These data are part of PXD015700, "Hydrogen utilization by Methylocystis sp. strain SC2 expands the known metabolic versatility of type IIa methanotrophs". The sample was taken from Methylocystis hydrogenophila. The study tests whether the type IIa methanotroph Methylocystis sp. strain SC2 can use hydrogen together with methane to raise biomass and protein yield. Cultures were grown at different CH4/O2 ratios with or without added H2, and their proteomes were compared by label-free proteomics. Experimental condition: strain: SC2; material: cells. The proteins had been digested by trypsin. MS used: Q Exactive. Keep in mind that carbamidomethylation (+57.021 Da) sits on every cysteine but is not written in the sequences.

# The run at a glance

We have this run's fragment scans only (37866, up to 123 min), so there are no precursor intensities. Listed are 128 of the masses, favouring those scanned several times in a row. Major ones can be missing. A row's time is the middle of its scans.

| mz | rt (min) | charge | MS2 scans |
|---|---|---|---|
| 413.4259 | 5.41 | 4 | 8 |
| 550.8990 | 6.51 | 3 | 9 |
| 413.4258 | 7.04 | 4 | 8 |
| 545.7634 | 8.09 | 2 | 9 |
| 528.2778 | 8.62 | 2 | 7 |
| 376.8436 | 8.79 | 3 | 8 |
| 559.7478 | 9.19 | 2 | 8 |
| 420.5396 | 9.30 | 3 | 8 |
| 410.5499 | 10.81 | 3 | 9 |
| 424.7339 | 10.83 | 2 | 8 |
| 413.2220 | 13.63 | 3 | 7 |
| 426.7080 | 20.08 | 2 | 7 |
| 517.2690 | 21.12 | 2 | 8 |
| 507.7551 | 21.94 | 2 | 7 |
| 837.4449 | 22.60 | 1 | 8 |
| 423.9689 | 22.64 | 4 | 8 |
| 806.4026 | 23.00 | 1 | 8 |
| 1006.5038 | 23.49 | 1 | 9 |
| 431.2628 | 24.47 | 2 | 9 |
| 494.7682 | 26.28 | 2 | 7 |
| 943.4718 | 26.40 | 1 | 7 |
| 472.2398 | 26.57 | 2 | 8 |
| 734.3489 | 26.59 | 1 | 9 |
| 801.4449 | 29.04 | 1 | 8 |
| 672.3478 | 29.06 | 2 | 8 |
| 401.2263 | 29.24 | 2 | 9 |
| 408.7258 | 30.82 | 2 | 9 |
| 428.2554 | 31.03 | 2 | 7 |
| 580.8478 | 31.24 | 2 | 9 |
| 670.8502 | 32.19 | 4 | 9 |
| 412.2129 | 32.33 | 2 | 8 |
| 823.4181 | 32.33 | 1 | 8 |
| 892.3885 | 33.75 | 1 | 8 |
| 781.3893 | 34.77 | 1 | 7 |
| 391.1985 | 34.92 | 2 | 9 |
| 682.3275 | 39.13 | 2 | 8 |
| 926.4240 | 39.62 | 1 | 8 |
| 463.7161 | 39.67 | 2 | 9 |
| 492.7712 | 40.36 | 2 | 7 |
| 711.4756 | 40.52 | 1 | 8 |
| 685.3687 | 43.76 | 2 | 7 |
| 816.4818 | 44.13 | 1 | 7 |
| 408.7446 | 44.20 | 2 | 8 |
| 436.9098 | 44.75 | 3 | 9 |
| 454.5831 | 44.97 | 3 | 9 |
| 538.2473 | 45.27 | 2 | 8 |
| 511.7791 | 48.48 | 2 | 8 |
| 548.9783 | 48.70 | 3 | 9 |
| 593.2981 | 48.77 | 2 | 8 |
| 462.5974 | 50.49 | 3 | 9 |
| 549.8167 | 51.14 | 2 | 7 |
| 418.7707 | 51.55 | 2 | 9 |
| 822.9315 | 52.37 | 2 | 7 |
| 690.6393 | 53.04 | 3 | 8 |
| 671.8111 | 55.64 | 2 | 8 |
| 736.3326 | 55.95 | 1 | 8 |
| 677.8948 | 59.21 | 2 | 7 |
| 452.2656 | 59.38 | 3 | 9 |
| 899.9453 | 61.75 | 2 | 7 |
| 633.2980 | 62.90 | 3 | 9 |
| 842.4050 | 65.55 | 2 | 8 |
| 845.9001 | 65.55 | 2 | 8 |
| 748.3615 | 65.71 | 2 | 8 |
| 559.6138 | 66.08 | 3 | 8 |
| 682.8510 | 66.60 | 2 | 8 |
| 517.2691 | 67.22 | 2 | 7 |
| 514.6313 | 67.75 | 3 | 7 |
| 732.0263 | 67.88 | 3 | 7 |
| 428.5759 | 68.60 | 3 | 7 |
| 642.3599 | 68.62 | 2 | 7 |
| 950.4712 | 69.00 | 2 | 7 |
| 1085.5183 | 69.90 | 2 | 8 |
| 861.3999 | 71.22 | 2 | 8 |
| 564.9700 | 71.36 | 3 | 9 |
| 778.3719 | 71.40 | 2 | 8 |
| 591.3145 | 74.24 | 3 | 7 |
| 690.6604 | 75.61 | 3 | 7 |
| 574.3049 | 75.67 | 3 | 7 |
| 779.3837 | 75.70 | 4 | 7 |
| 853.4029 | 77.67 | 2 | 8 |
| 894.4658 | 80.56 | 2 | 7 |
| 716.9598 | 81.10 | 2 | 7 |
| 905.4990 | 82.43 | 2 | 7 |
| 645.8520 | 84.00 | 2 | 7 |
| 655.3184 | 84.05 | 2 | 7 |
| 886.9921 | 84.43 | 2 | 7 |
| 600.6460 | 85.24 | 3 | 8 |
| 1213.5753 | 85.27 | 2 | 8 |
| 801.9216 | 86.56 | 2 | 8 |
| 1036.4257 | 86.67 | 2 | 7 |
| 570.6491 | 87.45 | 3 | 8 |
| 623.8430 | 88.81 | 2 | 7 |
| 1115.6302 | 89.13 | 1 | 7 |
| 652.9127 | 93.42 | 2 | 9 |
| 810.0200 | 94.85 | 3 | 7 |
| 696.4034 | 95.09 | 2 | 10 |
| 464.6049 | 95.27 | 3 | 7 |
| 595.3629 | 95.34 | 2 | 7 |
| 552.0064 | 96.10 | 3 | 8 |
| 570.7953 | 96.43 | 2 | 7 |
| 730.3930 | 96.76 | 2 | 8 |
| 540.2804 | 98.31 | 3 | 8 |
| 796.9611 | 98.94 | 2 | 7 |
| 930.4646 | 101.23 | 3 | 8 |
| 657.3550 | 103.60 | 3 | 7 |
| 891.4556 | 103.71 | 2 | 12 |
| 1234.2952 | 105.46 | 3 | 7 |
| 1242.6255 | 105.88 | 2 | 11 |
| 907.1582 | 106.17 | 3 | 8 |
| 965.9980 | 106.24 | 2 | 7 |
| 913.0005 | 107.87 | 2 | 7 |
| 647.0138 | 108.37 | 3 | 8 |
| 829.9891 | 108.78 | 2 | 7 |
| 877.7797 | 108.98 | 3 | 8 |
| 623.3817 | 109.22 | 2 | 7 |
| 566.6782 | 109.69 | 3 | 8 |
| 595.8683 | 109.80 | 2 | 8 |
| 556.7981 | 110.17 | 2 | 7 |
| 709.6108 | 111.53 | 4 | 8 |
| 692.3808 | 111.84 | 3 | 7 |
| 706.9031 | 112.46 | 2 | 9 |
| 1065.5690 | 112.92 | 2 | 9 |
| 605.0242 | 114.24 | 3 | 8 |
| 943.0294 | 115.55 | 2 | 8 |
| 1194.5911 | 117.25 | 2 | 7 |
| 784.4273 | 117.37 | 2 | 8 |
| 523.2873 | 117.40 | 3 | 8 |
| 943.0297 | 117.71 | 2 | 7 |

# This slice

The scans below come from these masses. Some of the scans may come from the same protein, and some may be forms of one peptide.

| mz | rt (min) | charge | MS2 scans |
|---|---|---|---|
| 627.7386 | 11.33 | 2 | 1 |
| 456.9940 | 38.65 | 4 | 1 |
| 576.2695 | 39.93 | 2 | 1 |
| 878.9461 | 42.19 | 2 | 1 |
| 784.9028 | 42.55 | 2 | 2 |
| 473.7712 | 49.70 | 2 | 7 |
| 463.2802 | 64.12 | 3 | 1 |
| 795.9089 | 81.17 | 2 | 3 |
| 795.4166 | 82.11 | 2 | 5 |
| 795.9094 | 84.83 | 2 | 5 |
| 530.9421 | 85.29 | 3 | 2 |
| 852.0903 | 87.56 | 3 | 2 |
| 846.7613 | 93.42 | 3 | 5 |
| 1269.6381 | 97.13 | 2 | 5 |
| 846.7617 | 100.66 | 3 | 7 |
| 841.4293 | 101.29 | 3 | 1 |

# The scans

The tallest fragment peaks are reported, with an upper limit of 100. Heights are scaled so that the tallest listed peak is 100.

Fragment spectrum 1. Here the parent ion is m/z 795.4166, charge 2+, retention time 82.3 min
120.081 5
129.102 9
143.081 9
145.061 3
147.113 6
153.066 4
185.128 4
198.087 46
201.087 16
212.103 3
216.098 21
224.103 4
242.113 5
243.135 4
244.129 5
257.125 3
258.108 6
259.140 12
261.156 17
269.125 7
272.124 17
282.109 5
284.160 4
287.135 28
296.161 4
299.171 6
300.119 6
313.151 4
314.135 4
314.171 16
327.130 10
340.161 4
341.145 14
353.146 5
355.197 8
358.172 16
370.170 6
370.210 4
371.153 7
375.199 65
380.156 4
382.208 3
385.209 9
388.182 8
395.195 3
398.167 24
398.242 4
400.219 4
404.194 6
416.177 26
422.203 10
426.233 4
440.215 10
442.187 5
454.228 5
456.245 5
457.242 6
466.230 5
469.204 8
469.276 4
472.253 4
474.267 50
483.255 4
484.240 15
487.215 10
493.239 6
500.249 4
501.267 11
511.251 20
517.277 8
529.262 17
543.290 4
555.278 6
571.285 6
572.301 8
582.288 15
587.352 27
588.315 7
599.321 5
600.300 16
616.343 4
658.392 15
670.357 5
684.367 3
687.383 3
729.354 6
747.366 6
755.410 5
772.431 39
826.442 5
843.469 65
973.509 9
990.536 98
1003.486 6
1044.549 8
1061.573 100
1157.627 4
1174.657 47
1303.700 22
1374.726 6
Top candidate: GSAAELAFANALVNNK
Certainty: 99%
Runners-up: none
Protein: 5,6,7,8-tetrahydromethanopterin hydro-lyase (fae, A0A3G8M6D2, Methylocystis rosea)
Peak assignments: 1061.573: y10 | 990.536: y9 | 375.199: y3 | 843.469: y8 | 474.267: y4 | 1174.657: y11 | 198.087: b3-H2O | 772.431: y7 | 287.135: b4 | 587.352: y5 | 416.177: b5 | 398.167: b5-H2O | 1303.700: y12 | 216.098: b3 | 511.251: b6-H2O | 261.156: y2 | 272.124: int AAE | 529.262: b6 | 314.171: int AEL | 358.172: y3-NH3 | 600.300: b7 | 201.087: int AE | 582.288: b7-H2O | 658.392: y6 | 259.140: a4 | 501.267: a6 | 129.102: y1-H2O | 143.081: int AA | 973.509: y9-NH3 | 385.209: int AAEL | 1044.549: y10-NH3 | 572.301: a7 | 388.182: a5 | 269.125: b4-H2O | 299.171: int NAL | 1374.726: y13 | 147.113: y1 | 457.242: y4-NH3 | 1003.486: b11 | 747.366: b8 | 404.194: int AFAN | 729.354: b8-H2O | 755.410: y7-NH3 | 244.129: y2-NH3 | 826.442: y8-NH3 | 120.081: F immonium | 370.210: int ANAL | 1157.627: y11-NH3 | 243.135: int EL | 398.242: int NALV | 185.128: int LA | 296.161: int AEL-H2O | 257.125: int ANA | 145.061: b2

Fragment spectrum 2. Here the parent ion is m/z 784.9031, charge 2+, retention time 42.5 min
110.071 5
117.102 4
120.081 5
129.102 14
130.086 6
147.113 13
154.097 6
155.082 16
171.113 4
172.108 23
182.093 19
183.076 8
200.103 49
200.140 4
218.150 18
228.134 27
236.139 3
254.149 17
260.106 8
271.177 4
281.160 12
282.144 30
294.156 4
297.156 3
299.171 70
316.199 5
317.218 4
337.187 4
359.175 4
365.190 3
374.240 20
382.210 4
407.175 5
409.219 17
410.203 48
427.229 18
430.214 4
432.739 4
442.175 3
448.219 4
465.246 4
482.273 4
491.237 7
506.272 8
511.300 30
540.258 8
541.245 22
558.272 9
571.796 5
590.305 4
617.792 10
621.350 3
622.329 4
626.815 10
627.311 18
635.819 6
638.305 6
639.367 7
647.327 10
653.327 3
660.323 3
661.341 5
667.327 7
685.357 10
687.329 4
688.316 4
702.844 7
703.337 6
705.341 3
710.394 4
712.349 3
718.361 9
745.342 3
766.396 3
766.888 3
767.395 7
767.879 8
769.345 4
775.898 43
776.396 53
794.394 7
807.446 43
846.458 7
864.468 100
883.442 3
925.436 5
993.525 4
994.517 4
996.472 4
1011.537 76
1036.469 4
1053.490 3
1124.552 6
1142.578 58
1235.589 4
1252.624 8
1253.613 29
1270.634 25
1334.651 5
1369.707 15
Top candidate: QAVQMFGPAQHGVAK
Certainty: 99%
Runners-up: none
Protein: 5,6,7,8-tetrahydromethanopterin hydro-lyase (fae, A0A3G8M6D2, Methylocystis rosea)
Peak assignments: 864.468: y9 | 1011.537: y10 | 299.171: b3 | 1142.578: y11 | 776.396: prec-NH3^2+ | 200.103: b2 | 410.203: b4-NH3 | 775.898: prec-H2O^2+ | 807.446: y8 | 282.144: b3-NH3 | 511.300: y5 | 1253.613: y12-NH3 | 228.134: int VQ | 1270.634: y12 | 172.108: a2 | 541.245: b5-NH3 | 374.240: y4 | 182.093: b2-H2O | 627.311: y12-NH3^2+ | 218.150: y2 | 427.229: b4 | 409.219: b4-H2O | 155.082: int GP | 1369.707: y13 | 129.102: y1-H2O | 147.113: y1 | 281.160: b3-H2O | 617.792: b12-H2O^2+ | 685.357: y13^2+ | 558.272: b5 | 540.258: b5-H2O | 183.076: b2-NH3 | 260.106: int QM | 506.272: y10^2+ | 702.844: b14-H2O^2+ | 491.237: int PAQHG | 667.327: b13-H2O^2+ | 703.337: b14-NH3^2+ | 635.819: y12^2+ | 130.086: y1-NH3 | 571.796: y11^2+ | 120.081: F immonium | 110.071: H immonium | 407.175: int QMF | 359.175: int VQM | 200.140: y2-H2O | 687.329: b6-H2O | 622.329: y6-NH3 | 430.214: int AVQM | 590.305: int PAQHGV | 271.177: a3 | 317.218: y3 | 994.517: y10-NH3 | 294.156: int HGV | 171.113: int AV | 432.739: y9^2+ | 688.316: b6-NH3 | 710.394: y7 | 705.341: b6 | 297.156: int PAQ

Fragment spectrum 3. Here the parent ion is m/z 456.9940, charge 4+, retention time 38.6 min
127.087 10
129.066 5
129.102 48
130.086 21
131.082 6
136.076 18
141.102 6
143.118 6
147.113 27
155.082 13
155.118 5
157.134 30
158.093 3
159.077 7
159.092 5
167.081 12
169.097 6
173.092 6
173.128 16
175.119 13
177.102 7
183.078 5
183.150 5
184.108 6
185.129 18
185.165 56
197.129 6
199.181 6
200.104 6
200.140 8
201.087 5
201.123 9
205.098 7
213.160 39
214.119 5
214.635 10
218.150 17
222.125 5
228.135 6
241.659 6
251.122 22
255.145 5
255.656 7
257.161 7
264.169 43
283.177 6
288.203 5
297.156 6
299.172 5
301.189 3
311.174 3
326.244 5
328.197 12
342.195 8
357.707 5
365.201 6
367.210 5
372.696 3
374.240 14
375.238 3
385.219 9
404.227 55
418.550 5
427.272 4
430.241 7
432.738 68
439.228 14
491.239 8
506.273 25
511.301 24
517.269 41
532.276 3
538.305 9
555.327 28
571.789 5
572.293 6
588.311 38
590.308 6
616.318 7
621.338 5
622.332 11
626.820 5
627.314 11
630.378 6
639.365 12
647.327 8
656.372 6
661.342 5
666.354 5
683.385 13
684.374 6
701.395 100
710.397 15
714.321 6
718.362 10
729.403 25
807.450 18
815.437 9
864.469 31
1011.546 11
Compared with scan 2, this peptide measures about 256.16 Da heavier. The peaks in common include that scan's y5, y7, y8, y9, y9^2+, y10, y10^2+ and y11^2+. Shifted by that mass: that scan's b3 to 555.327 (b6 here), b4 to 683.385 (b7 here).
Top candidate: GAKQAVQMFGPAQHGVAK
Certainty: 99%
Runners-up: none
Protein: 5,6,7,8-tetrahydromethanopterin hydro-lyase (fae, A0A3G8M6D2, Methylocystis rosea)
Peak assignments: 432.738: y9^2+ | 404.227: y8^2+ | 129.102: y1-H2O | 864.469: y9 | 555.327: b6 | 147.113: y1 | 506.273: y10^2+ | 511.301: y5 | 130.086: y1-NH3 | 807.450: y8 | 218.150: y2 | 710.397: y7 | 439.228: b5-NH3 | 374.240: y4 | 683.385: b7 | 328.197: int AKQ | 622.332: y6-NH3 | 627.314: y12-NH3^2+ | 1011.546: y10 | 385.219: b4 | 201.123: y2-NH3 | 491.239: int PAQHG | 342.195: b7^2+ | 200.140: y2-H2O | 257.161: b3 | 228.135: int GVA | 297.156: int PAQ | 572.293: y11^2+ iso1 | 184.108: b4-H2O^2+ | 590.308: int PAQHGV | 367.210: b4-H2O | 129.066: b2 | 666.354: b7-NH3 | 299.172: int QAV | 571.789: y11^2+
Likely co-fragmented peptide: LVLASASPR (2+, m/z 457.28): 175.119: y1 | 213.160: b2 | 326.244: b3 | 430.241: y4 | 588.311: y6 | 701.395: y7

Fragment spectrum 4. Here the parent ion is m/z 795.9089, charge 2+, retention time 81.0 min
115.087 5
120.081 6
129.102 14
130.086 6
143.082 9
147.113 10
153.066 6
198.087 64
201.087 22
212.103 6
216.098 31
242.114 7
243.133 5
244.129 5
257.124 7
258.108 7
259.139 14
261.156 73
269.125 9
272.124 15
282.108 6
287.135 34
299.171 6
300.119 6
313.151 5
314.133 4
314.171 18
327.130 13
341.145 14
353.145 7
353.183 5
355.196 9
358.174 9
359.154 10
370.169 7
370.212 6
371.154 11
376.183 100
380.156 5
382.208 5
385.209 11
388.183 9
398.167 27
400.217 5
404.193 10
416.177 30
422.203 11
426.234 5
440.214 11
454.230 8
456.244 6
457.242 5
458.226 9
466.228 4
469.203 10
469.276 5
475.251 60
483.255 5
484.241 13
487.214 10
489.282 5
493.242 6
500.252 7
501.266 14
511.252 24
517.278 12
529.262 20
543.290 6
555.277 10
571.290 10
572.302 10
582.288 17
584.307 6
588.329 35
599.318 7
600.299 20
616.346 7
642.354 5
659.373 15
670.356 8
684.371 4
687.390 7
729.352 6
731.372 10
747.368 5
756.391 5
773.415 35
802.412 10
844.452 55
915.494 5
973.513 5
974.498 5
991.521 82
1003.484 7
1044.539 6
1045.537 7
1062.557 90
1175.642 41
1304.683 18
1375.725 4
Compared with scan 1, the neutral mass is about 0.98 Da heavier. Recurring here: scan 1's b4, b5, b6, b7, b8, b11, y1 and y2. Shifted by that mass: that scan's y3 to 376.183, y4 to 475.251, y5 to 588.329, y6 to 659.373, y7 to 773.415.
Top candidate: GSAAELAFANALVN[Deamidated]NK
Certainty: 95%
Runners-up: none
Protein: 5,6,7,8-tetrahydromethanopterin hydro-lyase (fae, A0A3G8M6D2, Methylocystis rosea)
Peak assignments: 376.183: y3 | 1062.557: y10 | 991.521: y9 | 261.156: y2 | 198.087: b3-H2O | 475.251: y4 | 844.452: y8 | 1175.642: y11 | 773.415: y7 | 588.329: y5 | 287.135: b4 | 216.098: b3 | 416.177: b5 | 398.167: b5-H2O | 511.252: b6-H2O | 201.087: int AE | 529.262: b6 | 600.299: b7 | 1304.683: y12 | 314.171: int AEL | 582.288: b7-H2O | 659.373: y6 | 272.124: int AAE | 501.266: a6 | 129.102: y1-H2O | 259.139: a4 | 385.209: int AAEL | 147.113: y1 | 404.193: int AFAN | 359.154: y3-NH3 | 572.302: a7 | 458.226: y4-NH3 | 143.082: int AA | 388.183: a5 | 269.125: b4-H2O | 358.174: y3-H2O | 1045.537: y10-NH3 | 1003.484: b11 | 257.124: int ANA | 299.171: int NAL | 120.081: F immonium | 130.086: y1-NH3 | 729.352: b8-H2O | 243.133: int EL | 457.242: y4-H2O | 747.368: b8 | 974.498: y9-NH3 | 756.391: y7-NH3 | 244.129: y2-NH3 | 115.087: int AA-CO | 1375.725: y13

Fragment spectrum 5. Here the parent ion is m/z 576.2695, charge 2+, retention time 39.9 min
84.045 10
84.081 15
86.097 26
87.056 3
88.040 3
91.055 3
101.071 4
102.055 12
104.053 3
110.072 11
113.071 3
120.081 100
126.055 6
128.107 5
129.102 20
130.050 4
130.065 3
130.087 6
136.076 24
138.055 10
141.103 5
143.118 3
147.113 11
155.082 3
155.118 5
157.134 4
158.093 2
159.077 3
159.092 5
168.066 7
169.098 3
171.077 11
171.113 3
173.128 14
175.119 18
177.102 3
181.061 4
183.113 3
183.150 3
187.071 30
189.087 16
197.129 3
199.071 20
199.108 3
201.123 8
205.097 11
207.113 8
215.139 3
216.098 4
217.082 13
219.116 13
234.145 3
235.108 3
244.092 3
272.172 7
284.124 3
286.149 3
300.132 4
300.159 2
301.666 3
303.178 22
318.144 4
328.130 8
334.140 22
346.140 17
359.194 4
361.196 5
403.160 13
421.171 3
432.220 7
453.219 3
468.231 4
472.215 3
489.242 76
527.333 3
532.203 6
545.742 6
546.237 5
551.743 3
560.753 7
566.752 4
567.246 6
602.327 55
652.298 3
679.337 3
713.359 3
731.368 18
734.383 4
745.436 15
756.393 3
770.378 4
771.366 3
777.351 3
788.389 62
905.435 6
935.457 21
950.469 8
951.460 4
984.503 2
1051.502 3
Top candidate: ESFGEIGEQR
Certainty: 99%
Runners-up: none
Protein: Cell division protein ZapA (EHO51_14065, A0A3G8M977, Methylocystis rosea)
Peak assignments: 120.081: F immonium | 489.242: y4 | 788.389: y7 | 602.327: y5 | 187.071: int GE | 86.097: L/I immonium | 334.140: int FGE | 303.178: y2 | 935.457: y8 | 199.071: b2-H2O | 175.119: y1 | 731.368: y6 | 346.140: b3-H2O | 189.087: a2 | 403.160: b4-H2O | 217.082: b2 | 102.055: a1 | 205.097: int FG | 84.045: E-H2O immonium | 207.113: int SF-CO | 432.220: y3 | 532.203: b5-H2O | 468.231: y8^2+ | 770.378: y7-H2O | 101.071: Q immonium | 713.359: y6-H2O | 159.077: int GE-CO | 301.666: y5^2+ | 472.215: y4-NH3 | 286.149: y2-NH3 | 421.171: b4 | 143.118: int IG-CO | 177.102: int FG-CO | 235.108: int SF | 771.366: y7-NH3 | 171.113: int IG | 158.093: y1-NH3

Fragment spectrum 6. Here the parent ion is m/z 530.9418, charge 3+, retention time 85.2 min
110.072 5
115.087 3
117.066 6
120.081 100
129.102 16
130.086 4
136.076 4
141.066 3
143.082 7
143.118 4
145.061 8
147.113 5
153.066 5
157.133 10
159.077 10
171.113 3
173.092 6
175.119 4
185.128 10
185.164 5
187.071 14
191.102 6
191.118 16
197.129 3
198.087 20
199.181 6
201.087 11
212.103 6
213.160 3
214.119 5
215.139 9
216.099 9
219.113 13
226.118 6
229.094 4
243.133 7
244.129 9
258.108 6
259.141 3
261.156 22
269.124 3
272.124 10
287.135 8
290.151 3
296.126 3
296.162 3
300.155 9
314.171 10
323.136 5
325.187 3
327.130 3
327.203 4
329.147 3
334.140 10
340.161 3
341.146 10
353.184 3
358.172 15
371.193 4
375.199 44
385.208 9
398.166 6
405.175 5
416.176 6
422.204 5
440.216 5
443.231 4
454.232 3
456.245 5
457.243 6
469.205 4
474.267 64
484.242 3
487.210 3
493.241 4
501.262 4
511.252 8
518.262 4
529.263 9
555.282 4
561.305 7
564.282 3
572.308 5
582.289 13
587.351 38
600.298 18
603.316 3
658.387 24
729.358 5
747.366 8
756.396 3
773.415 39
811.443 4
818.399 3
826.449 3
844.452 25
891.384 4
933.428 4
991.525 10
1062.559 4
The same neutral mass as scan 4, in a different charge state, but 4 min later. A modification may sit on another residue here, which would move the fragments between the two sites. Recurring here: scan 4's b7, b8, y1, y2, y7, y8, y9 and y10.
Top candidate: GSAAELAFAN[Deamidated]ALVNNK
Certainty: 99%
Runners-up: none
Protein: 5,6,7,8-tetrahydromethanopterin hydro-lyase (fae, A0A3G8M6D2, Methylocystis rosea)
Peak assignments: 120.081: F immonium | 474.267: y4 | 375.199: y3 | 773.415: y7 | 587.351: y5 | 844.452: y8 | 658.387: y6 | 261.156: y2 | 198.087: b3-H2O | 600.298: b7 | 191.118: int AF-CO | 129.102: y1-H2O | 358.172: y3-NH3 | 187.071: int AN[Deamidated] | 219.113: int AF | 582.289: b7-H2O | 201.087: int AE | 991.525: y9 | 272.124: int AAE | 314.171: int AEL | 185.128: int LA | 157.133: int LA-CO | 334.140: int FAN[Deamidated] | 159.077: int SA | 215.139: int EL-CO | 529.263: b6 | 244.129: y2-NH3 | 216.099: b3 | 300.155: int N[Deamidated]AL | 385.208: int AAEL | 145.061: b2 | 747.366: b8 | 511.252: b6-H2O | 287.135: b4 | 143.082: int AA | 243.133: int EL | 258.108: int AN[Deamidated]A | 117.066: a2 | 173.092: int AE-CO | 457.243: y4-NH3 | 398.166: b5-H2O | 416.176: b5 | 185.164: int LV-CO | 147.113: y1 | 214.119: int VN | 405.175: int AFAN[Deamidated] | 572.308: a7 | 729.358: b8-H2O | 1062.559: y10 | 229.094: int NN | 371.193: int AN[Deamidated]AL | 130.086: y1-NH3 | 327.203: int LVN | 933.428: b10 | 141.066: int SA-H2O | 269.124: b4-H2O | 290.151: int AFA | 115.087: int AA-CO | 756.396: y7-NH3 | 213.160: int LV | 296.162: int AEL-H2O | 818.399: b9 | 259.141: a4

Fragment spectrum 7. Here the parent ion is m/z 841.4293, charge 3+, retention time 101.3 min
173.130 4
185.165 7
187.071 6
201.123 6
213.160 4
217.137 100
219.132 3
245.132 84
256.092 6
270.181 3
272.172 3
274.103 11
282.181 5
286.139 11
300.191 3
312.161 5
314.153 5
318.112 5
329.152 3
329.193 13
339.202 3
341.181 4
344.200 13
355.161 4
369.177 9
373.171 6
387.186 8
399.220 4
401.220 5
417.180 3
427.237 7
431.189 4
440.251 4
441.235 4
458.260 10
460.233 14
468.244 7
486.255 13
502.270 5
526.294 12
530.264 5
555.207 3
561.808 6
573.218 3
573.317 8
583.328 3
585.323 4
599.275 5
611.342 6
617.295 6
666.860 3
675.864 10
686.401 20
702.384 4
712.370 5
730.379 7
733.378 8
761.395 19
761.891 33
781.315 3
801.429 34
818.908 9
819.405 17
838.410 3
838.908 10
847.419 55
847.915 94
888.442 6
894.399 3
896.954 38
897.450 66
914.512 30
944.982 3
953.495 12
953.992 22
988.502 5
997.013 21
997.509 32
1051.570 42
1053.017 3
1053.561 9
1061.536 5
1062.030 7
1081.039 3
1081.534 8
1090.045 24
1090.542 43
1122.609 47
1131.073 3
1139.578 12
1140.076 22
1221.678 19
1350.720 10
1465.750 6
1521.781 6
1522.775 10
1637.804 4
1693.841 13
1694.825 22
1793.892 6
Top candidate: MLVGESLVGDGNEVAHIDLIMGPR
Certainty: 99%
Runners-up: none
Protein: 5,6,7,8-tetrahydromethanopterin hydro-lyase (fae, A0A3G8M6D2, Methylocystis rosea)
Peak assignments: 217.137: a2 | 847.915: y16^2+ iso1 | 245.132: b2 | 897.450: y17^2+ iso1 | 847.419: y16^2+ | 1122.609: y10 | 1090.542: y21^2+ iso1 | 1051.570: y9 | 896.954: y17^2+ | 801.429: y7 | 761.891: y14^2+ iso1 | 997.509: y19^2+ iso1 | 914.512: y8 | 1090.045: y21^2+ | 953.992: y18^2+ iso1 | 1140.076: y22^2+ iso1 | 997.013: y19^2+ | 686.401: y6 | 1221.678: y11 | 761.395: y14^2+ | 819.405: y15^2+ iso1 | 460.233: y4 | 1693.841: y16 | 344.200: b3 | 329.193: y3 | 526.294: y9^2+ | 1139.578: y22^2+ | 953.495: y18^2+ | 274.103: int GES | 286.139: int VGE | 1522.775: y14 iso1 | 838.908: y16-NH3^2+ | 675.864: y12^2+ | 1350.720: y12 | 818.908: y15^2+ | 1081.534: y21-NH3^2+ | 573.317: y5 | 387.186: int GESL | 1062.030: y20^2+ iso1 | 730.379: b7 | 185.165: int LV-CO | 201.123: int SL | 888.442: y17-NH3^2+ | 187.071: int GE | 373.171: int VGES | 617.295: b6 | 1521.781: y14 | 561.808: y10^2+ | 611.342: y11^2+ | 256.092: int GES-H2O | 530.264: b5 | 988.502: y19-NH3^2+ | 712.370: b7-H2O | 502.270: a5 | 401.220: b4 | 282.181: int SLV-H2O | 1061.536: y20^2+ | 213.160: int LV | 702.384: a7 | 399.220: int LVGE | 173.130: int SL-CO | 1081.039: y21-H2O^2+ | 300.191: int SLV | 1131.073: y22-NH3^2+ | 270.181: int LVG | 272.172: y2 | 944.982: y18-NH3^2+ | 1053.017: y20-NH3^2+ | 838.410: y16-H2O^2+ | 666.860: y12-H2O^2+

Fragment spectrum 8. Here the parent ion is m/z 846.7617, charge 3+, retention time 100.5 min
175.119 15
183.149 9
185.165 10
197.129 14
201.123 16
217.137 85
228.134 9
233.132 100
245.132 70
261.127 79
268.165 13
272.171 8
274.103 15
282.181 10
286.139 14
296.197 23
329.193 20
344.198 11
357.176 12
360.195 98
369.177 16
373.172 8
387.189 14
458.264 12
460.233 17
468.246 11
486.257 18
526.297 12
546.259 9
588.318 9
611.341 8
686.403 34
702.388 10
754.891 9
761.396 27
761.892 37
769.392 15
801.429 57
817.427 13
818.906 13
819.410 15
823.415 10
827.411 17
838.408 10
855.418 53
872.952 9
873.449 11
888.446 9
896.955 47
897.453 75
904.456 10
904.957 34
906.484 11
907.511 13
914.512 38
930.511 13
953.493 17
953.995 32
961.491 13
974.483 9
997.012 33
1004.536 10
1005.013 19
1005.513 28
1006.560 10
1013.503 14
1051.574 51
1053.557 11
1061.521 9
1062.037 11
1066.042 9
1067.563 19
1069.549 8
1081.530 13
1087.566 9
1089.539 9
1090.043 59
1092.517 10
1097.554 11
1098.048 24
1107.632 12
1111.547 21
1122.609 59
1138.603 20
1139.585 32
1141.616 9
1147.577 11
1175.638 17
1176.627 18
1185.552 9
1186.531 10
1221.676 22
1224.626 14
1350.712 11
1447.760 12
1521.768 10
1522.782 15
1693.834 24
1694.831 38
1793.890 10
Relative to scan 7, the neutral mass is about 16.00 Da heavier. The peaks in common include scan 7's y14^2+, y15^2+, y16, y17^2+, y18^2+, y19^2+, y21^2+ and y22^2+. Shifted by that mass: that scan's b2 to 261.127, b3 to 360.195, b5 to 546.259.
Top candidate: M[Oxidation]LVGESLVGDGNEVAHIDLIMGPR
Certainty: 99%
Runners-up: none
Protein: 5,6,7,8-tetrahydromethanopterin hydro-lyase (fae, A0A3G8M6D2, Methylocystis rosea)
Peak assignments: 233.132: a2 | 360.195: b3 | 217.137: int IM-CO | 261.127: b2 | 897.453: y17^2+ iso1 | 245.132: int IM | 1090.043: y21^2+ | 1122.609: y10 | 801.429: y7 | 1051.574: y9 | 896.955: y17^2+ | 1694.831: y16 iso1 | 914.512: y8 | 761.892: y14^2+ iso1 | 686.403: y6 | 997.012: y19^2+ | 1139.585: y22^2+ | 953.995: y18^2+ iso1 | 761.396: y14^2+ | 1693.834: y16 | 296.197: b3-CH4SO | 1221.676: y11 | 329.193: y3 | 953.493: y18^2+ | 460.233: y4 | 201.123: int SL | 175.119: y1 | 274.103: int GES | 819.410: y15^2+ iso1 | 387.189: int GESL | 197.129: b2-CH4SO | 286.139: int VGE | 818.906: y15^2+ | 1081.530: y21-NH3^2+ | 1350.712: y12 | 838.408: y16-H2O^2+ | 888.446: y17-NH3^2+ | 546.259: b5 | 974.483: b19-H2O^2+ | 272.171: y2 | 611.341: y11^2+ | 373.172: int VGES

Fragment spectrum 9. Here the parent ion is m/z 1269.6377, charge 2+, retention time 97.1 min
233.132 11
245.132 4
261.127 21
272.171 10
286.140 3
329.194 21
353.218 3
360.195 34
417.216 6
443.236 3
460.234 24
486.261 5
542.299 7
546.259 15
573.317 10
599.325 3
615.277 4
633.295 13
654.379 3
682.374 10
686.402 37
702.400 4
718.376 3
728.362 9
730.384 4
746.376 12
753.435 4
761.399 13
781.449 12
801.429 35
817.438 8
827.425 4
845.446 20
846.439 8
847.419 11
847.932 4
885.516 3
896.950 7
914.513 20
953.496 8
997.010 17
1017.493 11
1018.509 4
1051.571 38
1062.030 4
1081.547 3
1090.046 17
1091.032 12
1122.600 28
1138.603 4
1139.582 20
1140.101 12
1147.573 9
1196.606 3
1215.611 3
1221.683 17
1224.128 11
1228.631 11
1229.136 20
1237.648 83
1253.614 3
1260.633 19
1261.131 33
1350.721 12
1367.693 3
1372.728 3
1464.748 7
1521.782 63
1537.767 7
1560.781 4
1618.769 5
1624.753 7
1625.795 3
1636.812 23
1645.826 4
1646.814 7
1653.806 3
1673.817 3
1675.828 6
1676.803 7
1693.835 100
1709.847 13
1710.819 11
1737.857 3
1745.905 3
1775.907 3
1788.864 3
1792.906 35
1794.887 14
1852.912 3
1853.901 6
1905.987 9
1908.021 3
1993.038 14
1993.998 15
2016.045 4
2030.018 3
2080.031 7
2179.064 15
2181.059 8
Same neutral mass as scan 8, at another charge, but 3 min earlier. Recurring here: scan 8's y12, y14^2+, y16, y17^2+, y18^2+, y19^2+, y21^2+ and y22^2+.
Top candidate: M[Oxidation]LVGESLVGDGNEVAHIDLIMGPR
Certainty: 99%
Runners-up: none
Protein: 5,6,7,8-tetrahydromethanopterin hydro-lyase (fae, A0A3G8M6D2, Methylocystis rosea)
Peak assignments: 1693.835: y16 | 1237.648: prec-CH4SO^2+ | 1521.782: y14 | 1051.571: y9 | 686.402: y6 | 1792.906: y17 | 801.429: y7 | 360.195: b3 | 1261.131: prec-NH3^2+ | 1122.600: y10 | 460.234: y4 | 1636.812: y15 | 329.194: y3 | 261.127: b2 | 914.513: y8 | 1139.582: y22^2+ | 845.446: b8 | 1260.633: prec-H2O^2+ | 1090.046: y21^2+ | 997.010: y19^2+ | 1221.683: y11 | 546.259: b5 | 2179.064: y21 | 1993.038: y19 | 761.399: y14^2+ | 1709.847: a17 | 633.295: b6 | 1350.721: y12 | 781.449: b8-CH4SO | 746.376: b7 | 1017.493: b10 | 233.132: a2 | 847.419: y16^2+ | 573.317: y5 | 682.374: b7-CH4SO | 272.171: y2 | 728.362: b7-H2O | 1905.987: y18 | 953.496: y18^2+ | 1624.753: b16 | 896.950: y17^2+ | 1464.748: y13 | 1676.803: y16-NH3 | 417.216: b4 | 1675.828: y16-H2O | 827.425: b8-H2O | 615.277: b6-H2O | 245.132: int IM | 718.376: a7 | 353.218: b4-CH4SO | 1737.857: b17 | 286.140: int VGE

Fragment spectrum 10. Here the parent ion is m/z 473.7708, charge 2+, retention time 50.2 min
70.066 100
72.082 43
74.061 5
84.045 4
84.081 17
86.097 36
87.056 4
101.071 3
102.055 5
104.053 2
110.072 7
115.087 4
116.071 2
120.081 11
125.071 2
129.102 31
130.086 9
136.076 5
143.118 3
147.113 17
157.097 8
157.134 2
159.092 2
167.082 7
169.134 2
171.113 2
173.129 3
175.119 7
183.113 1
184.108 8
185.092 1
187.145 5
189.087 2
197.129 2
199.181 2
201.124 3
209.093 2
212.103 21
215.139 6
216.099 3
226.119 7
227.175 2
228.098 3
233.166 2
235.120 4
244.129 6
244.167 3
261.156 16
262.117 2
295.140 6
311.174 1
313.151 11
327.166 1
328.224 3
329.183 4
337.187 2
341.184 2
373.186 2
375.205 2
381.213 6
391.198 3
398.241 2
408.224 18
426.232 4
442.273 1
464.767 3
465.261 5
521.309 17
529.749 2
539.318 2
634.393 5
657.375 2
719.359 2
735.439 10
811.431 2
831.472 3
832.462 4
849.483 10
Top candidate: PNTILFNK
Certainty: 99%
Runners-up: none
Protein: 5,6,7,8-tetrahydromethanopterin hydro-lyase (fae, A0A3G8M6D2, Methylocystis rosea)
Peak assignments: 70.066: P immonium | 86.097: L/I immonium | 129.102: y1-H2O | 212.103: b2 | 408.224: y3 | 147.113: y1 | 521.309: y4 | 84.081: K-NH3 immonium | 261.156: y2 | 120.081: F immonium | 313.151: b3 | 849.483: y7 | 735.439: y6 | 130.086: y1-NH3 | 184.108: a2 | 295.140: b3-H2O | 215.139: int TI | 244.129: y2-NH3 | 187.145: int TI-CO | 634.393: y5 | 465.261: prec-NH3^2+ | 74.061: T immonium | 832.462: y7-NH3 | 329.183: int NTI | 87.056: N immonium | 426.232: b4 | 464.767: prec-H2O^2+ | 391.198: y3-NH3 | 216.099: int NT | 328.224: int TIL | 831.472: y7-H2O | 199.181: int IL-CO | 539.318: b5 | 398.241: a4 | 227.175: int IL | 197.129: int TI-H2O | 262.117: int FN | 375.205: int LFN | 311.174: int NTI-H2O

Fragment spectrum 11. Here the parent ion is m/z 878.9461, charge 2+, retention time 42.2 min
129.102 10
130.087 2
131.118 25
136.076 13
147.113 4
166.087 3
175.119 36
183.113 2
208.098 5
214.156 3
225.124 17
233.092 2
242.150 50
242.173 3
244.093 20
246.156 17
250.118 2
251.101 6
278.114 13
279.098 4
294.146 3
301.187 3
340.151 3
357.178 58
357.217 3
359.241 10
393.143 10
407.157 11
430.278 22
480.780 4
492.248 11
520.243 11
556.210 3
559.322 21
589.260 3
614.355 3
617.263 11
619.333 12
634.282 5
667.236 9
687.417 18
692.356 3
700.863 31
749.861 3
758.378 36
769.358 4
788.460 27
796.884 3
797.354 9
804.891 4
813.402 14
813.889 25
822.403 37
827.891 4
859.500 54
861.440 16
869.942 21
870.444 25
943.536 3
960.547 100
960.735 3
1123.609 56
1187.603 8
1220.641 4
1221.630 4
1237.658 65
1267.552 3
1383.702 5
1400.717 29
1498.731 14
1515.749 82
Top candidate: IQDYNYTATKEAIAR
Certainty: 99%
Runners-up: none
Protein: 5,6,7,8-tetrahydromethanopterin hydro-lyase (fae, A0A3G8M6D2, Methylocystis rosea)
Peak assignments: 960.547: y9 | 1515.749: y13 | 1237.658: y11 | 357.178: b3 | 1123.609: y10 | 859.500: y8 | 242.150: b2 | 822.403: y14^2+ | 175.119: y1 | 758.378: y13^2+ | 700.863: y12^2+ | 1400.717: y12 | 788.460: y7 | 813.889: y14-NH3^2+ | 870.444: prec-NH3^2+ | 430.278: y4 | 869.942: prec-H2O^2+ | 559.322: y5 | 244.093: int QD | 687.417: y6 | 246.156: y2 | 225.124: b2-NH3 | 813.402: y14-H2O^2+ | 1498.731: y13-NH3 | 136.076: Y immonium | 278.114: int YN | 619.333: y11^2+ | 407.157: int QDY | 520.243: b4 | 617.263: b5-NH3 | 492.248: a4 | 359.241: y3 | 393.143: int DYN | 797.354: b6 | 251.101: int DY-CO | 634.282: b5 | 1383.702: y12-NH3 | 1220.641: y11-NH3 | 480.780: y9^2+ | 279.098: int DY | 769.358: a6 | 301.187: int ATK | 214.156: a2 | 692.356: y12-NH3^2+ | 340.151: b3-NH3 | 749.861: y13-NH3^2+ | 250.118: int YN-CO

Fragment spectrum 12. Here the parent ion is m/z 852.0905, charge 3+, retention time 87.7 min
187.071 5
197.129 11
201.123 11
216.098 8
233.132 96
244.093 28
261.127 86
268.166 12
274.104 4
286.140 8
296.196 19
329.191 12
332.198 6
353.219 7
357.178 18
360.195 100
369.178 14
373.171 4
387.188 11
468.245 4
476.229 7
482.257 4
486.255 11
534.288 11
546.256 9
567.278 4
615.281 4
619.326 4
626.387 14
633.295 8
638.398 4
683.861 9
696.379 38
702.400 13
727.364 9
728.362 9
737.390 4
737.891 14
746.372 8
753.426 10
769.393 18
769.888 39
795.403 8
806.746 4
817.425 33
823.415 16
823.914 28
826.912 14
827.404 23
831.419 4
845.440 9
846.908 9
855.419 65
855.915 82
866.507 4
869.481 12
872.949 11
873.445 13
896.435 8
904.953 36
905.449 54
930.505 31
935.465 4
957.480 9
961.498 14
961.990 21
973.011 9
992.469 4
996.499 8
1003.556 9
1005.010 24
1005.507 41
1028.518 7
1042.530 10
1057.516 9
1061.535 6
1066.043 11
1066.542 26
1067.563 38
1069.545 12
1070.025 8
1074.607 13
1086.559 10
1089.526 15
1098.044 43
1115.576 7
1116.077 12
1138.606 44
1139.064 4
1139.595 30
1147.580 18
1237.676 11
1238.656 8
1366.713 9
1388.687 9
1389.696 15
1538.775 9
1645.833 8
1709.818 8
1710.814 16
Relative to scan 8, the neutral mass is about 15.99 Da heavier. Recurring here: scan 8's b2, b3, b5 and y3. Moved by the same mass: scan 8's y4 to 476.229, y6 to 702.400, y7 to 817.425, y8 to 930.505, y9 to 1067.563.
Top candidate: M[Oxidation]LVGESLVGDGNEVAHIDLIM[Oxidation]GPR
Certainty: 99%
Runners-up: none
Protein: 5,6,7,8-tetrahydromethanopterin hydro-lyase (fae, A0A3G8M6D2, Methylocystis rosea)
Peak assignments: 360.195: b3 | 233.132: a2 | 261.127: b2 | 855.915: y16^2+ iso1 | 855.419: y16^2+ | 905.449: y17^2+ iso1 | 1138.606: y10 | 1098.044: y21^2+ | 1005.507: y19^2+ iso1 | 1067.563: y9 | 904.953: y17^2+ | 817.425: y7 | 930.505: y8 | 244.093: int NE | 823.914: y16-CH4SO^2+ iso1 | 1066.542: y21-CH4SO^2+ iso1 | 1005.010: y19^2+ | 296.196: b3-CH4SO | 769.393: y14^2+ | 1147.580: y22^2+ | 823.415: y16-CH4SO^2+ | 1710.814: y16 iso1 | 1089.526: y21-NH3^2+ | 826.912: y15^2+ | 961.498: y18^2+ | 873.445: y17-CH4SO^2+ iso1 | 702.400: y6 | 1074.607: y10-CH4SO | 1069.545: y20^2+ | 329.191: y3 | 1116.077: y22-CH4SO^2+ iso1 | 201.123: int SL | 1237.676: y11 | 534.288: y9^2+ | 387.188: int GESL | 197.129: b2-CH4SO | 872.949: y17-CH4SO^2+ | 1066.043: y21-CH4SO^2+ | 753.426: y7-CH4SO | 546.256: b5 | 683.861: y12^2+ | 728.362: b7-H2O | 1366.713: y12 | 846.908: y16-NH3^2+ | 973.011: y19-CH4SO^2+ | 845.440: b8 | 996.499: y19-NH3^2+ | 1645.833: y16-CH4SO | 216.098: int NE-CO | 1709.818: y16 | 633.295: b6 | 746.372: b7 | 896.435: y17-NH3^2+ | 286.140: int VGE | 476.229: y4 | 353.219: b4-CH4SO | 1115.576: y22-CH4SO^2+ | 332.198: a3 | 187.071: int GE | 274.104: int GES | 638.398: y6-CH4SO | 373.171: int VGES | 866.507: y8-CH4SO | 1139.064: y22-NH3^2+ | 615.281: b6-H2O

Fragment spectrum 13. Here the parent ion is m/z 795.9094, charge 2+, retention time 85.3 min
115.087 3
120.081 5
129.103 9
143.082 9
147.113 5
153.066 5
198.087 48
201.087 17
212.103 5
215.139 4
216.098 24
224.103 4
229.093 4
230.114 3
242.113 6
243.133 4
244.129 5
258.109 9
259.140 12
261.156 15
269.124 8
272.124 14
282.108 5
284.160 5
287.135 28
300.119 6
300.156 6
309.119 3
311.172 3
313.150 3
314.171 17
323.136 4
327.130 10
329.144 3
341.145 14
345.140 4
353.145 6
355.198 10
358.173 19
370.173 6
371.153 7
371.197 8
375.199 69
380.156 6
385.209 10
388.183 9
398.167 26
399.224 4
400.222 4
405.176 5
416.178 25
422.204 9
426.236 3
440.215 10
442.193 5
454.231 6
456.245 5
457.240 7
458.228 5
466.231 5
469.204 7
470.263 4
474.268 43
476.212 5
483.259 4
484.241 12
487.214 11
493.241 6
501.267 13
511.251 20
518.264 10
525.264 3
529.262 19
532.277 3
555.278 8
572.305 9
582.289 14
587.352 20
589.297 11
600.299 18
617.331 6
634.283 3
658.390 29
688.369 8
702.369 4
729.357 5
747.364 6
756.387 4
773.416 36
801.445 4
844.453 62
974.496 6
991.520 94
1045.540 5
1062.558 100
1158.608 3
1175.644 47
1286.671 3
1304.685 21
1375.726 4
Same neutral mass as scan 6, at another charge and at about the same time. Recurring here: that scan's y3, y4, y5, y6, y7, y8, y9 and y10.
Top candidate: GSAAELAFAN[Deamidated]ALVNNK
Certainty: 99%
Runners-up: none
Protein: 5,6,7,8-tetrahydromethanopterin hydro-lyase (fae, A0A3G8M6D2, Methylocystis rosea)
Peak assignments: 1062.558: y10 | 991.520: y9 | 375.199: y3 | 844.453: y8 | 198.087: b3-H2O | 1175.644: y11 | 474.268: y4 | 773.416: y7 | 658.390: y6 | 287.135: b4 | 398.167: b5-H2O | 416.178: b5 | 216.098: b3 | 1304.685: y12 | 511.251: b6-H2O | 587.352: y5 | 358.173: y3-NH3 | 529.262: b6 | 600.299: b7 | 314.171: int AEL | 201.087: int AE | 261.156: y2 | 272.124: int AAE | 582.289: b7-H2O | 501.267: a6 | 259.140: a4 | 385.209: int AAEL | 143.082: int AA | 572.305: a7 | 129.103: y1-H2O | 258.109: int AN[Deamidated]A | 388.183: a5 | 269.124: b4-H2O | 688.369: y13^2+ | 457.240: y4-NH3 | 300.156: int N[Deamidated]AL | 974.496: y9-NH3 | 747.364: b8 | 1045.540: y10-NH3 | 405.176: int AFAN[Deamidated] | 147.113: y1 | 244.129: y2-NH3 | 120.081: F immonium | 212.103: int SAA-H2O | 729.357: b8-H2O | 756.387: y7-NH3 | 1375.726: y13 | 399.224: int N[Deamidated]ALV | 243.133: int EL | 215.139: int EL-CO | 229.093: int NN | 1286.671: y12-H2O | 1158.608: y11-NH3 | 115.087: int AA-CO | 230.114: int SAA

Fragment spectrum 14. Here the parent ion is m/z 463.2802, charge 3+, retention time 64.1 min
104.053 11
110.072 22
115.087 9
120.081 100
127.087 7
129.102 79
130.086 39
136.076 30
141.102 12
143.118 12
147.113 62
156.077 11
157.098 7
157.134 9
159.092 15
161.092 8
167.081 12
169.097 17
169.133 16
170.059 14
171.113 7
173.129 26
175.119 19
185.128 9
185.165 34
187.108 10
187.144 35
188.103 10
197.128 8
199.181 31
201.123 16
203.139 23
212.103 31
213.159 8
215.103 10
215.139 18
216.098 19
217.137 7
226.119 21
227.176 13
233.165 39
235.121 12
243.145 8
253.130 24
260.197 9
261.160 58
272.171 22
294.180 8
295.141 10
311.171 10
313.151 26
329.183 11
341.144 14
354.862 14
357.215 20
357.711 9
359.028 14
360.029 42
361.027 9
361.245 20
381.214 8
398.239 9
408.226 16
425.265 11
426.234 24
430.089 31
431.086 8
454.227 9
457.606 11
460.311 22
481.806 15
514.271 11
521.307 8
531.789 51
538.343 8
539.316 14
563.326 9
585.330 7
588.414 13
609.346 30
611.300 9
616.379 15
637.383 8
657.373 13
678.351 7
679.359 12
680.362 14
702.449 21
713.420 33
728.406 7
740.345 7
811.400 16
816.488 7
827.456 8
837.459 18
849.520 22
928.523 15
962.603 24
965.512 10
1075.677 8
Relative to scan 10, this peptide measures about 441.29 Da heavier. Recurring here: that scan's b2, b3, b4, b5 and y1. Moved by the same mass: scan 10's y2 to 702.449 (y6 here), y3 to 849.520 (y7 here), y4 to 962.603 (y8 here), y5 to 1075.677 (y9 here).
Top candidate: PNTILFNKVTIK
Certainty: 99%
Runners-up: none
Protein: 5,6,7,8-tetrahydromethanopterin hydro-lyase (fae, A0A3G8M6D2, Methylocystis rosea)
Peak assignments: 120.081: F immonium | 129.102: y1-H2O | 147.113: y1 | 130.086: y1-NH3 | 212.103: b2 | 313.151: b3 | 962.603: y8 | 426.234: b4 | 849.520: y7 | 460.311: y4 | 702.449: y6 | 361.245: y3 | 408.226: b4-H2O | 481.806: y8^2+ | 928.523: b8 | 539.316: b5 | 588.414: y5 | 457.606: prec-NH3^3+ | 329.183: int NTI | 425.265: y7^2+ | 295.141: b3-H2O | 311.171: int NTI-H2O | 398.239: a4 | 260.197: y2 | 1075.677: y9 | 521.307: b5-H2O | 538.343: y9^2+ | 637.383: y11-NH3^2+

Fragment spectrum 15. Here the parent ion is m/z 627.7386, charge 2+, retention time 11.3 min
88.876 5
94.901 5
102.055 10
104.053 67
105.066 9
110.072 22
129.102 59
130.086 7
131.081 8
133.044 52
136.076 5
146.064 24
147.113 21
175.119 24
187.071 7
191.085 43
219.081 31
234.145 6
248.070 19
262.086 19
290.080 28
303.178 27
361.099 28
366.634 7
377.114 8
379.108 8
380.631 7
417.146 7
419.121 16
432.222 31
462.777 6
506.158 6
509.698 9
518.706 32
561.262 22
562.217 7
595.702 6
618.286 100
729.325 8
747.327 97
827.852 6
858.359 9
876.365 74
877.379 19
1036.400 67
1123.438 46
Top candidate: MSCEEGEEQR
Certainty: 99%
Runners-up: none
Protein: Cell division protein ZapA (EHO51_14065, A0A3G8M977, Methylocystis rosea)
Peak assignments: 618.286: y5 | 747.327: y6 | 876.365: y7 | 104.053: M immonium | 1036.400: y8 | 133.044: C(cam) immonium | 1123.438: y9 | 191.085: a2 | 518.706: y8^2+ | 432.222: y3 | 219.081: b2 | 290.080: int CE | 361.099: b3-H2O | 303.178: y2 | 175.119: y1 | 561.262: y4 | 262.086: int CE-CO | 248.070: int SC | 419.121: int CEE | 102.055: E immonium | 858.359: y7-H2O | 509.698: y8-H2O^2+ | 377.114: int SCE | 729.325: y6-H2O | 379.108: b3 | 187.071: int EG | 562.217: y9^2+ | 506.158: int SCEE

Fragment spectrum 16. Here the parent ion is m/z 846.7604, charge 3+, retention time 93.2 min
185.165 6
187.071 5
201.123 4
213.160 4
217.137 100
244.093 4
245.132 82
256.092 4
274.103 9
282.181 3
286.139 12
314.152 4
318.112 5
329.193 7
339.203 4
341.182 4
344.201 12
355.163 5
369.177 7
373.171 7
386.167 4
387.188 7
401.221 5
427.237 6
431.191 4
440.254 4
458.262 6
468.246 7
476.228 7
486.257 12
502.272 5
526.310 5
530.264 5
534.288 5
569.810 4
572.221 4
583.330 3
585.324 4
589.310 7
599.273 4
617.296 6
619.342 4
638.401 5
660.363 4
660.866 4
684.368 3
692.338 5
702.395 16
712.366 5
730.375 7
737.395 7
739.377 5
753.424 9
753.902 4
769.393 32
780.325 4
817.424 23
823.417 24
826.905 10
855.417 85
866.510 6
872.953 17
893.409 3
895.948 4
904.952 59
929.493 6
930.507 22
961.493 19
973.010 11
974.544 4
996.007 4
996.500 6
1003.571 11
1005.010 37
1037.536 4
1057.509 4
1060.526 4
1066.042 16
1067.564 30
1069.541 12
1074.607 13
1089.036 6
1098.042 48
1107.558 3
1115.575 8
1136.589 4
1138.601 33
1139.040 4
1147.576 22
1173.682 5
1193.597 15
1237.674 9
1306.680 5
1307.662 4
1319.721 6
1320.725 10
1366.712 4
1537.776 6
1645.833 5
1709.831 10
Against scan 12, this peptide measures about 15.99 Da lighter. The peaks in common include that scan's y16, y16^2+, y17^2+, y18^2+, y19^2+, y20^2+, y21^2+ and y22^2+. Moved by the same mass: scan 12's b2 to 245.132, b3 to 344.201, b5 to 530.264, b6 to 617.296, b7 to 730.375.
Top candidate: MLVGESLVGDGNEVAHIDLIM[Oxidation]GPR
Certainty: 99%
Runners-up: none
Protein: 5,6,7,8-tetrahydromethanopterin hydro-lyase (fae, A0A3G8M6D2, Methylocystis rosea)
Peak assignments: 217.137: a2 | 855.417: y16^2+ | 245.132: b2 | 904.952: y17^2+ | 1098.042: y21^2+ | 1005.010: y19^2+ | 1138.601: y10 | 769.393: y14^2+ | 1067.564: y9 | 823.417: y16-CH4SO^2+ | 817.424: y7 | 1147.576: y22^2+ | 930.507: y8 | 961.493: y18^2+ | 872.953: y17-CH4SO^2+ | 702.395: y6 | 1066.042: y21-CH4SO^2+ | 1074.607: y10-CH4SO | 1069.541: y20^2+ | 344.201: b3 | 286.139: int VGE | 1003.571: y9-CH4SO | 973.010: y19-CH4SO^2+ | 1709.831: y16 | 826.905: y15^2+ | 753.424: y7-CH4SO | 274.103: int GES | 1237.674: y11 | 1115.575: y22-CH4SO^2+ | 387.188: int GESL | 730.375: b7 | 737.395: y14-CH4SO^2+ | 329.193: y3 | 373.171: int VGES | 476.228: y4 | 589.310: y5 | 617.296: b6 | 929.493: y18-CH4SO^2+ | 1089.036: y21-H2O^2+ | 185.165: int LV-CO | 1537.776: y14 | 996.500: y19-NH3^2+ | 866.510: y8-CH4SO | 1645.833: y16-CH4SO | 401.221: b4 | 534.288: y9^2+ | 712.366: b7-H2O | 502.272: a5 | 530.264: b5 | 638.401: y6-CH4SO | 187.071: int GE | 244.093: int NE | 1037.536: y20-CH4SO^2+ | 619.342: y11^2+ | 256.092: int GES-H2O | 1366.712: y12 | 213.160: int LV | 996.007: y19-H2O^2+ | 201.123: int SL | 569.810: y10^2+ | 1060.526: y20-H2O^2+ | 895.948: y17-H2O^2+

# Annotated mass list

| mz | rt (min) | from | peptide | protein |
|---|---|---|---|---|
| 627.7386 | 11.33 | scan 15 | MSCEEGEEQR | Cell division protein ZapA (A0A3G8M977) |
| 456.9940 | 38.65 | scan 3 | GAKQAVQMFGPAQHGVAK | fae |
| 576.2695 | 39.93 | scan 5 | ESFGEIGEQR | Cell division protein ZapA (A0A3G8M977) |
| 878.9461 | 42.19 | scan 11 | IQDYNYTATKEAIAR | fae |
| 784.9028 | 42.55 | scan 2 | QAVQMFGPAQHGVAK | fae |
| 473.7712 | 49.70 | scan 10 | PNTILFNK | fae |
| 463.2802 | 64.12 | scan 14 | PNTILFNKVTIK | fae |
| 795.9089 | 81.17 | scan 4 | GSAAELAFANALVN[Deamidated]NK | fae |
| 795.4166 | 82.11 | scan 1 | GSAAELAFANALVNNK | fae |
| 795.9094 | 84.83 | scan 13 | GSAAELAFAN[Deamidated]ALVNNK | fae |
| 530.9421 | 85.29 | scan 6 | GSAAELAFAN[Deamidated]ALVNNK | fae |
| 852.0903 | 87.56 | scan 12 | M[Oxidation]LVGESLVGDGNEVAHIDLIM[Oxidation]GPR | fae |
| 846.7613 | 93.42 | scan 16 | MLVGESLVGDGNEVAHIDLIM[Oxidation]GPR | fae |
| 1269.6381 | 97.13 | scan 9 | M[Oxidation]LVGESLVGDGNEVAHIDLIMGPR | fae |
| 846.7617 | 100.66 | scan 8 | M[Oxidation]LVGESLVGDGNEVAHIDLIMGPR | fae |
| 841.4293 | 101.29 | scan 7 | MLVGESLVGDGNEVAHIDLIMGPR | fae |

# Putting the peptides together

- Scans 1, 2, 3, 4, 6, 7, 8, 9, 10, 11, 12, 13, 14 and 16: 7 peptides of 5,6,7,8-tetrahydromethanopterin hydro-lyase (fae, A0A3G8M6D2, Methylocystis rosea). These scans cover residues 7-46, 64-93 and 130-144 of its 169 residues.
- Scans 5 and 15: 2 peptides of Cell division protein ZapA (EHO51_14065, A0A3G8M977, Methylocystis rosea). These scans cover residues 15-24 and 41-50 of its 131 residues.